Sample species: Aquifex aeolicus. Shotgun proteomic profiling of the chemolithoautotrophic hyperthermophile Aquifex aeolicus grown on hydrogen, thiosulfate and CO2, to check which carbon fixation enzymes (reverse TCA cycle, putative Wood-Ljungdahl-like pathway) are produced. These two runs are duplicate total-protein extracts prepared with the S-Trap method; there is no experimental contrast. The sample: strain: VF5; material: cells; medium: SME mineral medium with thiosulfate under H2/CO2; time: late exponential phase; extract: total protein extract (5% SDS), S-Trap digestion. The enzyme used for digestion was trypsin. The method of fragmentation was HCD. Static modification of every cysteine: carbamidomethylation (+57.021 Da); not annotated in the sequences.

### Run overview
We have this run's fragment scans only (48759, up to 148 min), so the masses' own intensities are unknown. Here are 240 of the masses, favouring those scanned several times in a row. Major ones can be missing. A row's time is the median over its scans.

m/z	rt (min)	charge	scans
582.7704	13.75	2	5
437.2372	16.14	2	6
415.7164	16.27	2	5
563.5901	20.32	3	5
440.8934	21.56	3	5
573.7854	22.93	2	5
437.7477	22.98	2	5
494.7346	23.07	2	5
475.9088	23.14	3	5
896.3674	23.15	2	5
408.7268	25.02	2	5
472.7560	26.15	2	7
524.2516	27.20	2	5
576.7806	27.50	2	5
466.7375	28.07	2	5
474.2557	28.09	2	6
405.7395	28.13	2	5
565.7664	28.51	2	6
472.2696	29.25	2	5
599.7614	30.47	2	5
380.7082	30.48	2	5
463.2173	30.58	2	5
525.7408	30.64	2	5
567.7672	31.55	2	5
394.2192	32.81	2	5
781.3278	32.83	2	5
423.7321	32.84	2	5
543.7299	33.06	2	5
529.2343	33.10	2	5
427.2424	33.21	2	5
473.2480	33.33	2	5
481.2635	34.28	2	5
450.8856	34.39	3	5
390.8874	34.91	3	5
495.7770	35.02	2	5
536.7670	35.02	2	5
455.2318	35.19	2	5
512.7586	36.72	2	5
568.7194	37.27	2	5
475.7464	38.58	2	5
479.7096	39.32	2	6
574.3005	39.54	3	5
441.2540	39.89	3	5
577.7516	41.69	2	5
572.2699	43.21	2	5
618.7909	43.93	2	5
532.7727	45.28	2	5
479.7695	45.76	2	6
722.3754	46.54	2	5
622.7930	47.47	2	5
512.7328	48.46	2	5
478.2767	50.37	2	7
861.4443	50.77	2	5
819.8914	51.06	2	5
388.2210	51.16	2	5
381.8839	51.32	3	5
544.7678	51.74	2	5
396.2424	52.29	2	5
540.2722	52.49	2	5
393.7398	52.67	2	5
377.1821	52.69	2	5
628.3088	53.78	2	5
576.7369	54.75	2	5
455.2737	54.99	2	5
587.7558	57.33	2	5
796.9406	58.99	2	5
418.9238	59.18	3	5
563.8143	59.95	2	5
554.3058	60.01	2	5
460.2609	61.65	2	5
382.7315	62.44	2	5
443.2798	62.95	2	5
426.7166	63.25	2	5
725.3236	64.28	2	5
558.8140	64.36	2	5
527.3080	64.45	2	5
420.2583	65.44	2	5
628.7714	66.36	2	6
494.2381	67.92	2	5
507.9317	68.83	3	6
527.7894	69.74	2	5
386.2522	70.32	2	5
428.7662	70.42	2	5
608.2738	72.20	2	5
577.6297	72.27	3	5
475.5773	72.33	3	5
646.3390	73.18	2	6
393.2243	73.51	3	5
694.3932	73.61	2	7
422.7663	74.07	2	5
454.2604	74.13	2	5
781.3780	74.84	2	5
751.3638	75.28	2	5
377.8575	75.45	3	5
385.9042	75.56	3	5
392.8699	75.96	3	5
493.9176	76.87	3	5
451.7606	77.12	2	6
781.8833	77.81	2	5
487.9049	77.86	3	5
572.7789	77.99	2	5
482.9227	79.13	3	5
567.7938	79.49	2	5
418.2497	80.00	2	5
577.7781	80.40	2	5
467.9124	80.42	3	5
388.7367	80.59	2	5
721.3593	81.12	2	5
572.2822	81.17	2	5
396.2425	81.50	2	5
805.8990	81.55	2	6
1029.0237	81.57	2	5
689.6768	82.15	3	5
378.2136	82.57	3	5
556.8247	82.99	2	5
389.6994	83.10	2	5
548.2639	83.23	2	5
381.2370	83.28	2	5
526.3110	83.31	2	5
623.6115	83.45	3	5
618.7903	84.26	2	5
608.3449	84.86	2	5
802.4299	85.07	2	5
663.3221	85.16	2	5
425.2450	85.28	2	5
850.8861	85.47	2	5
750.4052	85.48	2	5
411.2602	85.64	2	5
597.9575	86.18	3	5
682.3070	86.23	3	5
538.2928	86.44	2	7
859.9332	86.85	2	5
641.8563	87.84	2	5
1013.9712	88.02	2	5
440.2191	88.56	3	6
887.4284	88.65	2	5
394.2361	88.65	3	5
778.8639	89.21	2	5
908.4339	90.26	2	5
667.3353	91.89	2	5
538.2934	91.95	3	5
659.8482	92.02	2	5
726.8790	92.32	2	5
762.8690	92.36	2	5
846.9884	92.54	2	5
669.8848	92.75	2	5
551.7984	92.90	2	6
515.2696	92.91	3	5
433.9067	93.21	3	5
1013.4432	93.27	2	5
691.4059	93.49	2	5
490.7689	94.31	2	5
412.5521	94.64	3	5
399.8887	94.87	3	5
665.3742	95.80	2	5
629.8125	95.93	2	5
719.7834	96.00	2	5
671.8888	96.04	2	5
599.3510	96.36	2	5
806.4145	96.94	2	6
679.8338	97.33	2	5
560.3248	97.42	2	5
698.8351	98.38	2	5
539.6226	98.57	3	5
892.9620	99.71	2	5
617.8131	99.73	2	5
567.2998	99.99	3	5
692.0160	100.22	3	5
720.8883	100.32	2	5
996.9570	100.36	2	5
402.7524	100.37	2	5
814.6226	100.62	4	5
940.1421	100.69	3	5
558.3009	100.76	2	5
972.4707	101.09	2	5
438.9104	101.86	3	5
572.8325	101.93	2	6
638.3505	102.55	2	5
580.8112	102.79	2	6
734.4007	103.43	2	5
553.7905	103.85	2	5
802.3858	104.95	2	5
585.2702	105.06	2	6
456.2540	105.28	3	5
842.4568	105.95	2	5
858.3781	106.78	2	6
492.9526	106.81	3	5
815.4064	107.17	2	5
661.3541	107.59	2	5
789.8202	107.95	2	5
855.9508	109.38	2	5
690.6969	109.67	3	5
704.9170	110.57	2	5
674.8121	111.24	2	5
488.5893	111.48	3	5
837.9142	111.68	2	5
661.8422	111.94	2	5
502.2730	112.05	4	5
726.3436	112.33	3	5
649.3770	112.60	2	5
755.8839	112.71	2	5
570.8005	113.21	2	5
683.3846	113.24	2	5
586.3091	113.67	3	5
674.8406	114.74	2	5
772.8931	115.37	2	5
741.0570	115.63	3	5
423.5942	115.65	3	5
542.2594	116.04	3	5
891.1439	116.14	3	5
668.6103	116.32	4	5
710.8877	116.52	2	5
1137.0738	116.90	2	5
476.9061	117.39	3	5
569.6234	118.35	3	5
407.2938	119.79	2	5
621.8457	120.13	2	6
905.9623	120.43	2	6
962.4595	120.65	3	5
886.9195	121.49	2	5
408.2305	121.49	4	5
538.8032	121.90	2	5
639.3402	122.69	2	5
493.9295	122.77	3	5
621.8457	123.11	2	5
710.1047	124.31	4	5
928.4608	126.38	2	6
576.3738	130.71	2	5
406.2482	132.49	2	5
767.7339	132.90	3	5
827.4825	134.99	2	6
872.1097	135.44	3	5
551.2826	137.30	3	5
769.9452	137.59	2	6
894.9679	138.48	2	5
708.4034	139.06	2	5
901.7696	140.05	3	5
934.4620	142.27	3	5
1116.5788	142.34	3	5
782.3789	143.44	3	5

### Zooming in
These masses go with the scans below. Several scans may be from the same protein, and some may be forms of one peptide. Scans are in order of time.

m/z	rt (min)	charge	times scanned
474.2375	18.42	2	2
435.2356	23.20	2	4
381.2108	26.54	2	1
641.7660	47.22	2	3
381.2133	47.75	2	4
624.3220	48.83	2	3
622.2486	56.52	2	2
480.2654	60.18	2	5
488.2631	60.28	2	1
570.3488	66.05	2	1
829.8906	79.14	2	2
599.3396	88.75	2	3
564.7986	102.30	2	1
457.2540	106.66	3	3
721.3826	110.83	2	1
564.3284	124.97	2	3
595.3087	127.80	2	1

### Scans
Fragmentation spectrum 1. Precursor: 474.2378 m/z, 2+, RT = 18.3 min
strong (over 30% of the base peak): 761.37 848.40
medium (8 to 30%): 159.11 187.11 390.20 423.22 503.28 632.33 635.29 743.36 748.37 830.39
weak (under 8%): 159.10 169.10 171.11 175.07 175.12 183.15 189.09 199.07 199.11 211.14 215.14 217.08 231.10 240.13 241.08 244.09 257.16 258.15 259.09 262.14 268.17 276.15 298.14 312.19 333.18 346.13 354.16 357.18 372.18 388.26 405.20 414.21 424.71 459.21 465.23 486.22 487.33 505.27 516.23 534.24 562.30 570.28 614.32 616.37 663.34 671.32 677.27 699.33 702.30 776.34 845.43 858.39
Interpretation: VSEELGGEK
Confidence in the match: 0.99
From: Transcription termination/antitermination protein NusA (nusA, O66618)
Peaks accounted for:
y(8)+: 848.40
y(7)+: 761.37
a(2)+: 159.11
y(4)+: 390.20
y(5)+: 503.28
y(6)+: 632.33
b(2)+: 187.11
y(7)-H2O+: 743.36
y(8)-H2O+: 830.39
internal LG: 171.11
y(3)+: 333.18
y(2)+: 276.15
b(2)-H2O+: 169.10
internal SE-CO: 189.09
b(3)-H2O+: 298.14
y(2)-H2O+: 258.15
internal SE: 217.08
y(6)-H2O+: 614.32
internal SEE: 346.13
internal SE-H2O: 199.07
y(8)++: 424.71
precursor-H2O++: 465.23
internal EE: 259.09
internal ELGG: 357.18
internal GGE: 244.09
internal EE-CO: 231.10
internal EE-H2O: 241.08
y(4)-H2O+: 372.18
internal SEEL: 459.21
Likely also present: TPLTEEEK, charge 2, m/z 473.74; its peaks: b(2)+ 199.11, b(3)+ 312.19, y(3)+ 405.20, y(4)+ 534.24, y(5)+ 635.29, b(6)+ 671.32, y(6)+ 748.37, y(7)+ 845.43

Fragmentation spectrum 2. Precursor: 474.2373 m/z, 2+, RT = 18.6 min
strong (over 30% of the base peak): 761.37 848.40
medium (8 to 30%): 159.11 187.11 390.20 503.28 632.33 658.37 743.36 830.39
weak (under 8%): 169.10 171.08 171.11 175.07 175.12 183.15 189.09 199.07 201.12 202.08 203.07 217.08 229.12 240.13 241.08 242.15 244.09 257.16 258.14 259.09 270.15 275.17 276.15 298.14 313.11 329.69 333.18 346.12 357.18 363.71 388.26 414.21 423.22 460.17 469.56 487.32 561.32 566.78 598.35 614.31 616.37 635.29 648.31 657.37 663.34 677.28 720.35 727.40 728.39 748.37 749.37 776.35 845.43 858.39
The same precursor as scan 1 and at about the same time. Shared peaks include that scan's b(2)+, y(2)+, y(3)+, y(4)+, y(5)+, y(6)+, y(7)+ and y(8)+.
Interpretation: VSEELGGEK
Confidence in the match: 0.99
From: Transcription termination/antitermination protein NusA (nusA, O66618)
Peaks accounted for:
y(8)+: 848.40
y(7)+: 761.37
y(4)+: 390.20
a(2)+: 159.11
y(6)+: 632.33
y(5)+: 503.28
b(2)+: 187.11
y(8)-H2O+: 830.39
y(7)-H2O+: 743.36
y(2)-H2O+: 258.14
y(3)+: 333.18
y(6)-H2O+: 614.31
internal SEE: 346.12
b(3)-H2O+: 298.14
internal SE: 217.08
b(2)-H2O+: 169.10
internal SE-CO: 189.09
y(2)+: 276.15
internal LG: 171.11
internal ELGG: 357.18
internal EE: 259.09
internal SE-H2O: 199.07
internal EE-H2O: 241.08
internal GGE: 244.09

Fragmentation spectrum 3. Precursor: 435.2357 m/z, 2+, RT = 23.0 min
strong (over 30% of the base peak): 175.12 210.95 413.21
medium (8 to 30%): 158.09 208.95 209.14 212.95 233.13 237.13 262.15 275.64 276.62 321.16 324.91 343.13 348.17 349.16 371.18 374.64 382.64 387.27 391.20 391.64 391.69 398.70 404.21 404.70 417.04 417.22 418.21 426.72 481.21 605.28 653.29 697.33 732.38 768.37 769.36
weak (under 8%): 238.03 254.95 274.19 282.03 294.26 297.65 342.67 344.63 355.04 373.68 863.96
Interpretation: no peptide assigned

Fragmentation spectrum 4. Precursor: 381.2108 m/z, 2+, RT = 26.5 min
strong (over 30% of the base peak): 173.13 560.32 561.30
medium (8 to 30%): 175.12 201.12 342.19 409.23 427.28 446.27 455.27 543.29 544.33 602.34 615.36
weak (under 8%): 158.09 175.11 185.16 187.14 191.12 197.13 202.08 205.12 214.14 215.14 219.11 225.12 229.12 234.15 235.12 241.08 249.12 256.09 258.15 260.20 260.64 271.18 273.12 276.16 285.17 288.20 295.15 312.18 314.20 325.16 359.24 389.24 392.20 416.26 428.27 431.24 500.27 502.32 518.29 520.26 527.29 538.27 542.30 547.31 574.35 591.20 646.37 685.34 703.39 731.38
Interpretation: no reliable match

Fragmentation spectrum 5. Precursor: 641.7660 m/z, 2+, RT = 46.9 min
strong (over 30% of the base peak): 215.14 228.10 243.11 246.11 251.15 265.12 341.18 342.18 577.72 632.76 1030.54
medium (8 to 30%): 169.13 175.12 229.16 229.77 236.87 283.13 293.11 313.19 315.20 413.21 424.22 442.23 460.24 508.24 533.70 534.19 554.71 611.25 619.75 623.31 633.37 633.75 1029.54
Interpretation: unassigned

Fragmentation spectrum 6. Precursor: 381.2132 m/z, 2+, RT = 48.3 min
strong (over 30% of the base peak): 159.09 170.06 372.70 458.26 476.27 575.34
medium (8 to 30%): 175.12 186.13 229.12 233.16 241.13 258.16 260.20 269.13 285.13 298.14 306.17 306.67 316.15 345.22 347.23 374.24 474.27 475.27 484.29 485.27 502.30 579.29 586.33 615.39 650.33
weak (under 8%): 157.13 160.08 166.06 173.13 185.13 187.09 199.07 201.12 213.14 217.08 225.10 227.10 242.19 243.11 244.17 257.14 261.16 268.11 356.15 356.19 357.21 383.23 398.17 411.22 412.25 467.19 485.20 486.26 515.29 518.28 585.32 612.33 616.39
Interpretation: unassigned

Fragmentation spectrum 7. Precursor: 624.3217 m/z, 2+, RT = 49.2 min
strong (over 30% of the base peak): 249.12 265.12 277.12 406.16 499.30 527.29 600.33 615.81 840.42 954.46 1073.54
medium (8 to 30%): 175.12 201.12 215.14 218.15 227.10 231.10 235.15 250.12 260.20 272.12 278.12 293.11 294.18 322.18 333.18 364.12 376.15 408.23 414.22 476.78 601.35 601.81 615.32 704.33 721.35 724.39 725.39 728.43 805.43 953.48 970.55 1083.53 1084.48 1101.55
Interpretation: REQLPTDNFK
Confidence in the match: 0.99
From: Transcription termination/antitermination protein NusA (nusA, O66618)
Peaks accounted for:
b(8)+: 954.46
b(7)+: 840.42
b(4)+: 527.29
precursor-NH3++: 615.81
y(9)-H2O+: 1073.54
a(4)+: 499.30
y(3)+: 408.23
b(9)+: 1101.55
precursor-H2O++: 615.32
y(2)+: 294.18
b(6)+: 725.39
y(6)+: 721.35
b(9)-H2O+: 1083.53
y(6)-NH3+: 704.33
b(3)+: 414.22

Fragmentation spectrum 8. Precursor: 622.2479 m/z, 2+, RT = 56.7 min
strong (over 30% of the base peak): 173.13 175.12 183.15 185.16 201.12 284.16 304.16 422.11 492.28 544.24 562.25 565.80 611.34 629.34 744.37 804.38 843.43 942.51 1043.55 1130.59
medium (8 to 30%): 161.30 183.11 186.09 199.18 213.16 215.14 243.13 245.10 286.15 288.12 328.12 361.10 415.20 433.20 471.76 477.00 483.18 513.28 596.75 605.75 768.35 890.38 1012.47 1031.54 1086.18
Interpretation: no peptide assigned
Some peaks fit a peptide that may have been co-isolated: ISTVVDHPFTK, charge 2, m/z 622.34; its peaks: b(2)+ 201.12, y(4)+ 492.28, y(5)+ 629.34, y(6)+ 744.37, y(7)+ 843.43, y(8)+ 942.51, y(9)+ 1043.55, y(10)+ 1130.59

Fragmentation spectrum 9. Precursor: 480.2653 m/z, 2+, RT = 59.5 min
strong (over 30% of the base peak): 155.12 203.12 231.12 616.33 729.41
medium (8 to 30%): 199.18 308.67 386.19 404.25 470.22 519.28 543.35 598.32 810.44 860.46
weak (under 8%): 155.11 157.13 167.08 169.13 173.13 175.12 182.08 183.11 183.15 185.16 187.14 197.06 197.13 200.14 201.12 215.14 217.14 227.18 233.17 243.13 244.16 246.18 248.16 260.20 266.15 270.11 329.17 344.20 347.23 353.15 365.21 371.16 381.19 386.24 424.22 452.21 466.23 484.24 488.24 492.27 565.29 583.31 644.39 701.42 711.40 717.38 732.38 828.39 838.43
Interpretation: VMLPDGTVK
Confidence in the match: 0.99
From: Large ribosomal subunit protein bL28 (rpmB, O66492)
Peaks accounted for:
y(6)+: 616.33
a(2)+: 203.12
b(2)+: 231.12
y(7)+: 729.41
y(8)+: 860.46
y(5)+: 519.28
y(4)+: 404.25
y(6)++: 308.67
internal PDGTV: 470.22
y(6)-H2O+: 598.32
y(3)+: 347.23
y(7)-H2O+: 711.40
internal TV: 201.12
internal PDGT: 371.16
y(7)++: 365.21
internal TV-H2O: 183.11
internal PDG: 270.11
internal TV-CO: 173.13
b(3)+: 344.20
y(4)-H2O+: 386.24
y(2)+: 246.18

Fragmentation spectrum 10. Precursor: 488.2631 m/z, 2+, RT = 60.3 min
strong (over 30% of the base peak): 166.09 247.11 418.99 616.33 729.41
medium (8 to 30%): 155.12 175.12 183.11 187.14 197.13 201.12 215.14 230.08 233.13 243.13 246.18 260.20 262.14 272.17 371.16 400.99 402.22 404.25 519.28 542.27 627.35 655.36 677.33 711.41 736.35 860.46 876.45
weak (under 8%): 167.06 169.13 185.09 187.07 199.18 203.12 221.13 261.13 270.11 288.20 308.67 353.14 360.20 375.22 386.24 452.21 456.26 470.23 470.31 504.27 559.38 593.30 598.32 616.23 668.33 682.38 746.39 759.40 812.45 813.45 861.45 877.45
Against scan 9, this peptide measures about 16.00 Da heavier. Recurring here: scan 9's y(2)+, y(4)+, y(5)+, y(6)+, y(6)++ and y(7)+. Moved by the same mass: that scan's b(2)+ to 247.11, b(3)+ to 360.20, y(8)+ to 876.45.
Interpretation: VM(ox)LPDGTVK
Confidence in the match: 0.99
From: Large ribosomal subunit protein bL28 (rpmB, O66492)
Peaks accounted for:
y(6)+: 616.33
y(7)+: 729.41
b(2)+: 247.11
b(2)-CH4SO+: 183.11
y(4)+: 404.25
y(2)+: 246.18
y(8)+: 876.45
y(7)-H2O+: 711.41
internal PDGT: 371.16
y(5)+: 519.28
precursor-CH4SO++: 456.26
internal PDGTV: 470.23
y(6)-H2O+: 598.32
b(3)+: 360.20
y(4)-H2O+: 386.24
internal PDG: 270.11
y(6)++: 308.67
y(8)-CH4SO+: 812.45

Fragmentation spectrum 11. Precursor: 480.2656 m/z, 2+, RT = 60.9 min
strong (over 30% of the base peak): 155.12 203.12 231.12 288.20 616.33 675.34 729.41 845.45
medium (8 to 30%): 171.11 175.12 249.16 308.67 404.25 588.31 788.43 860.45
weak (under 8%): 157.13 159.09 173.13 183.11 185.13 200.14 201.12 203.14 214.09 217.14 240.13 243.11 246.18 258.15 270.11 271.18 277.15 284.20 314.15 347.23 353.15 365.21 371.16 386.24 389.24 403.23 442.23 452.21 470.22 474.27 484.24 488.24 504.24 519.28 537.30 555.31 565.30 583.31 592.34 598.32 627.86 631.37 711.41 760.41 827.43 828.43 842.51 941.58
Same precursor as scan 9. Shared peaks include that scan's y(3)+, y(4)+, y(5)+, y(6)+, y(6)++, y(7)+, y(7)++ and y(8)+.
Interpretation: VMLPDGTVK
Confidence in the match: 0.99
From: Large ribosomal subunit protein bL28 (rpmB, O66492)
Peaks accounted for:
y(6)+: 616.33
a(2)+: 203.12
y(7)+: 729.41
b(2)+: 231.12
y(8)+: 860.45
y(4)+: 404.25
y(6)++: 308.67
internal TV: 201.12
y(5)+: 519.28
y(6)-H2O+: 598.32
internal PDGTV: 470.22
internal PDGT: 371.16
internal TV-CO: 173.13
internal GTV: 258.15
y(7)++: 365.21
internal TV-H2O: 183.11
y(2)+: 246.18
internal GTV-H2O: 240.13
internal PDG: 270.11
y(4)-H2O+: 386.24
y(3)+: 347.23

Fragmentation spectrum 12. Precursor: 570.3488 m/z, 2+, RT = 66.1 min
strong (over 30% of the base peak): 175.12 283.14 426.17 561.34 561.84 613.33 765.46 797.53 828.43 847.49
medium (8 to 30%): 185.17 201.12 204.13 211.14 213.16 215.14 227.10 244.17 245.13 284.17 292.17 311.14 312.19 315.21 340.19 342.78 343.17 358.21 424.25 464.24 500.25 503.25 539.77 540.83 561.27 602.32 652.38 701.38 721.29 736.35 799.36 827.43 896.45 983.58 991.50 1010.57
Interpretation: RGEPVLILSR
Confidence in the match: 0.98
From: Transcription termination/antitermination protein NusA (nusA, O66618)
Peaks accounted for:
precursor-NH3++: 561.84
y(1)+: 175.12
b(7)+: 765.46
y(7)+: 797.53
precursor-H2O++: 561.34
y(9)+: 983.58
b(3)+: 343.17
b(6)+: 652.38
y(3)-NH3+: 358.21

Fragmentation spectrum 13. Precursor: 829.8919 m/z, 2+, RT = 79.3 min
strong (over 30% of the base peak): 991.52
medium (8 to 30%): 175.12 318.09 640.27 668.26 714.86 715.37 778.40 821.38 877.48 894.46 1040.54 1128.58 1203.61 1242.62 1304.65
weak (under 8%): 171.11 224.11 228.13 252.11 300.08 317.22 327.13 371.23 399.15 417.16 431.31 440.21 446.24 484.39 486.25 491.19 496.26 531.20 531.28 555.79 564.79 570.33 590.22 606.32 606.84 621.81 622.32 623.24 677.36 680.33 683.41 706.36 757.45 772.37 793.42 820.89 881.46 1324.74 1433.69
Interpretation: unknown

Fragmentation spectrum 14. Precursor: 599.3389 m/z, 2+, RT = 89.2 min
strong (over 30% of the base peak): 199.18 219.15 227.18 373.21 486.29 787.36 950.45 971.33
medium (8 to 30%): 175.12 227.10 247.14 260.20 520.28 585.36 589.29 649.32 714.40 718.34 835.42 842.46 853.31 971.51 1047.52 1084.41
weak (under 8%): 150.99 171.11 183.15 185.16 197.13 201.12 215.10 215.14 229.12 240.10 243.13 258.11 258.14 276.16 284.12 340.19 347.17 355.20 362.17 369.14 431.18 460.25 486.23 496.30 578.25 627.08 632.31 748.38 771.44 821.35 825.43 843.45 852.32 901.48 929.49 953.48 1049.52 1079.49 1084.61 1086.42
Interpretation: LLEQEVPEIK
Confidence in the match: 0.99
From: Transcription termination/antitermination protein NusA (nusA, O66618)
Peaks accounted for:
a(2)+: 199.18
y(4)+: 486.29
b(2)+: 227.18
y(8)+: 971.51
y(7)+: 842.46
y(2)+: 260.20
y(5)+: 585.36
y(6)+: 714.40
internal PEI: 340.19
Likely also present: FVDSVEFPEK, charge 2, m/z 598.80; its peaks: b(2)+ 247.14, y(2)+ 276.16, y(3)+ 373.21, y(4)+ 520.28, y(5)+ 649.32, y(6)+ 748.38, y(7)+ 835.42, y(8)+ 950.45, y(9)+ 1049.52

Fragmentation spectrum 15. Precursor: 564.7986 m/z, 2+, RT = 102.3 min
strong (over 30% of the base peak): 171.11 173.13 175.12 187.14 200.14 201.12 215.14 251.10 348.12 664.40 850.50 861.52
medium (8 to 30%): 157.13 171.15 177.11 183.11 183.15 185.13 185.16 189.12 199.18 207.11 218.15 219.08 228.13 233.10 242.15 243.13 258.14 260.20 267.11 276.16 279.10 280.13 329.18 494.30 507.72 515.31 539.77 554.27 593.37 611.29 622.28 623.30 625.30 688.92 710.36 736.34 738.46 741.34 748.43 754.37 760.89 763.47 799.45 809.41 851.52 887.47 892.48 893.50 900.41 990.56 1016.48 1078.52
Interpretation: DYSVAVAYIK
Confidence in the match: 0.99
From: Holo-[acyl-carrier-protein] synthase (acpS, O66995)
Peaks accounted for:
a(2)+: 251.10
y(8)+: 850.50
y(6)+: 664.40
b(3)-H2O+: 348.12
b(2)+: 279.10
internal SVA: 258.14
y(7)+: 763.47
y(4)+: 494.30
internal AVA: 242.15
y(5)+: 593.37
y(2)+: 260.20

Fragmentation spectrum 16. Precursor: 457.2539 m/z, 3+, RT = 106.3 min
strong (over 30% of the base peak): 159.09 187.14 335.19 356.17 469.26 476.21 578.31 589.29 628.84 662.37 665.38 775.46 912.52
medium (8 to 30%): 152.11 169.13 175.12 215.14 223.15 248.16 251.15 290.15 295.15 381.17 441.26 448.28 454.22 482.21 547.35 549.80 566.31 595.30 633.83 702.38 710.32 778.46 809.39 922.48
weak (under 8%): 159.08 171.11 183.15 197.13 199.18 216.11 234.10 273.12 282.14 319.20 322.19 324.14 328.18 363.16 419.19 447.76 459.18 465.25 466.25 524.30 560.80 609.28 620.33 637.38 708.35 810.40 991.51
Interpretation: LTGWHIDVLSTK
Confidence in the match: 0.99
From: Transcription termination/antitermination protein NusA (nusA, O66618)
Peaks accounted for:
y(11)++: 628.84
y(7)+: 775.46
y(6)+: 662.37
a(2)+: 187.14
y(10)++: 578.31
y(3)+: 335.19
y(8)+: 912.52
y(2)+: 248.16
internal GWH: 381.17
y(5)+: 547.35
internal TGWH: 482.21
b(2)+: 215.14
y(4)+: 448.28
y(9)++: 549.80
b(8)+: 922.48
b(5)+: 595.30
internal IDV: 328.18
b(2)-H2O+: 197.13
internal HIDV: 465.25
y(8)-H2O++: 447.76
Likely also present: FAHLPVILGEDR, charge 3, m/z 456.25; its peaks: y(1)+ 175.12, y(2)+ 290.15, b(3)+ 356.17, y(3)+ 419.19, b(4)+ 469.26, y(4)+ 476.21, b(5)+ 566.31, y(5)+ 589.29, b(6)+ 665.38, y(6)+ 702.38, b(7)+ 778.46

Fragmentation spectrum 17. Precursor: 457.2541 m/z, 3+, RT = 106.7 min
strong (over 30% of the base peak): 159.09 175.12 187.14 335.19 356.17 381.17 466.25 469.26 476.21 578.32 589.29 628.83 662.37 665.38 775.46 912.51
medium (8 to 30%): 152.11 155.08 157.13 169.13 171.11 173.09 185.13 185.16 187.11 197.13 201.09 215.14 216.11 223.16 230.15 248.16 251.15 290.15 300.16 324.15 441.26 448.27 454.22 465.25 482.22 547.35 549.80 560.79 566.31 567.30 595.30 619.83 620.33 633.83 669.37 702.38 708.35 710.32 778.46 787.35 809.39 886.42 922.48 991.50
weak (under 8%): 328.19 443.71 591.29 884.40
Same precursor as scan 16 and at about the same time. Recurring here: scan 16's y(4)+, y(5)+, y(6)+, y(7)+, y(8)+, y(9)++, y(10)++ and y(11)++.
Interpretation: LTGWHIDVLSTK
Confidence in the match: 0.99
From: Transcription termination/antitermination protein NusA (nusA, O66618)
Peaks accounted for:
y(11)++: 628.83
y(7)+: 775.46
y(10)++: 578.32
a(2)+: 187.14
y(3)+: 335.19
y(6)+: 662.37
imm(W): 159.09
y(8)+: 912.51
internal GWH: 381.17
y(2)+: 248.16
internal HI: 251.15
y(5)+: 547.35
internal TGWH: 482.22
b(2)+: 215.14
y(9)++: 549.80
b(2)-H2O+: 197.13
y(4)+: 448.27
b(5)+: 595.30
y(2)-H2O+: 230.15
y(11)-H2O++: 619.83
b(8)+: 922.48
a(5)+: 567.30
internal WH: 324.15
internal HI-CO: 223.16
internal HIDV: 465.25
internal IDV: 328.19

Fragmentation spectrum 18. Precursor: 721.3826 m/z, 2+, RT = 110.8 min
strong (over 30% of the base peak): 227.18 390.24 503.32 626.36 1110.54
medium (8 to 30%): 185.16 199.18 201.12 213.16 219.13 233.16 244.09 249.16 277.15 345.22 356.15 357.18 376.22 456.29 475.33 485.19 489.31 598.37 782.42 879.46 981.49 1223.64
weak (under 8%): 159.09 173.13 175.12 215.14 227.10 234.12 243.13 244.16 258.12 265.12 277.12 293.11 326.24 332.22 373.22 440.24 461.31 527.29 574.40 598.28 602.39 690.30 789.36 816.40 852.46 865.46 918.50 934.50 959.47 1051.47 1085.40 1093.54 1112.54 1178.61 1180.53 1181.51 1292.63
Interpretation: RAEVAVPEEELSL
Confidence in the match: 0.99
From: Transcription termination/antitermination protein NusA (nusA, O66618)
Peaks accounted for:
b(6)+: 626.36
b(10)+: 1110.54
y(2)+: 219.13
internal PEEE: 485.19
internal PEE: 356.15
b(11)+: 1223.64
a(6)+: 598.37
y(2)-H2O+: 201.12
b(9)+: 981.49
y(7)+: 816.40
b(8)+: 852.46
b(5)+: 527.29
y(3)+: 332.22
b(12)-H2O+: 1292.63

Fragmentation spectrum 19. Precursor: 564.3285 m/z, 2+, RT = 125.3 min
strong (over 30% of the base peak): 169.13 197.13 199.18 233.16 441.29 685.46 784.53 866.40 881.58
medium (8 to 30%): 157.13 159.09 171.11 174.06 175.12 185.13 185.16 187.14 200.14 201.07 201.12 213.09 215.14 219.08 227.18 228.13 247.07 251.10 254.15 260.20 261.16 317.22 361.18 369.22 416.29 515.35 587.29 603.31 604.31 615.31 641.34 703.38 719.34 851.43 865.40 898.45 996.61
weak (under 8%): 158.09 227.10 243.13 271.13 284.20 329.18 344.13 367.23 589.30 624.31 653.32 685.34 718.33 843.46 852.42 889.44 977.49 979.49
Interpretation: MDPVGIVVGLK
Confidence in the match: 0.99
From: Transcription termination/antitermination protein NusA (nusA, O66618)
Peaks accounted for:
y(7)+: 685.46
y(9)++: 441.29
y(9)+: 881.58
y(8)+: 784.53
b(2)+: 247.07
a(2)+: 219.08
y(3)+: 317.22
internal PVG: 254.15
y(5)+: 515.35
y(4)+: 416.29
y(2)+: 260.20
y(10)+: 996.61
internal PVGI: 367.23
b(3)+: 344.13

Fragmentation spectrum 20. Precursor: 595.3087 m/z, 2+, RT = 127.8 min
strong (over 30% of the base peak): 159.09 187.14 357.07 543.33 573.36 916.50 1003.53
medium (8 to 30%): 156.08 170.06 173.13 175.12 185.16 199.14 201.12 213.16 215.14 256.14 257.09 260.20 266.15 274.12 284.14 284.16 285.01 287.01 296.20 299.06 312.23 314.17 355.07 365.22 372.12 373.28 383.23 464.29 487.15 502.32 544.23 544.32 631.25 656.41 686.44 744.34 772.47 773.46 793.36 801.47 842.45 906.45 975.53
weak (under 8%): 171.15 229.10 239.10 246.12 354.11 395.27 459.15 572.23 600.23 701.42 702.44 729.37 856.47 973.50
Interpretation: WSDDIAELIK
Confidence in the match: 0.99
From: Transcription termination/antitermination protein NusA (nusA, O66618)
Peaks accounted for:
imm(W): 159.09
y(9)+: 1003.53
y(5)+: 573.36
y(8)+: 916.50
y(7)+: 801.47
y(3)+: 373.28
y(2)+: 260.20
y(6)+: 686.44
internal IAE: 314.17
y(4)+: 502.32
b(2)+: 274.12
a(2)+: 246.12

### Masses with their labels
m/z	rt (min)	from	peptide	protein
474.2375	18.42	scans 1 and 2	VSEELGGEK	nusA
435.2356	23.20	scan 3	unknown	-
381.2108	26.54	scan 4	unknown	-
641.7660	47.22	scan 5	unknown	-
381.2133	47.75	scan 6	unknown	-
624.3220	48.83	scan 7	REQLPTDNFK	nusA
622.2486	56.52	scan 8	unknown	-
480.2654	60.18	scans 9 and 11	VMLPDGTVK	rpmB
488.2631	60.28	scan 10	VM(ox)LPDGTVK	rpmB
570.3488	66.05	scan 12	RGEPVLILSR	nusA
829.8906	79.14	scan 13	unknown	-
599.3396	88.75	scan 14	LLEQEVPEIK	nusA
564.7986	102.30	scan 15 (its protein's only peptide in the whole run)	DYSVAVAYIK	acpS (rests on one peptide)
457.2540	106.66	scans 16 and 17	LTGWHIDVLSTK	nusA
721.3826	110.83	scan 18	RAEVAVPEEELSL	nusA
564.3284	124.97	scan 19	MDPVGIVVGLK	nusA
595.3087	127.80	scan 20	WSDDIAELIK	nusA

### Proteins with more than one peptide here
- Scans 1, 2, 7, 12, 14, 16, 17, 18, 19 and 20: 8 peptides of Transcription termination/antitermination protein NusA (nusA, O66618). These scans cover residues 142-151, 167-176, 185-194, 222-232, 239-247, 253-262, 281-293 and 308-319 of its 337 residues.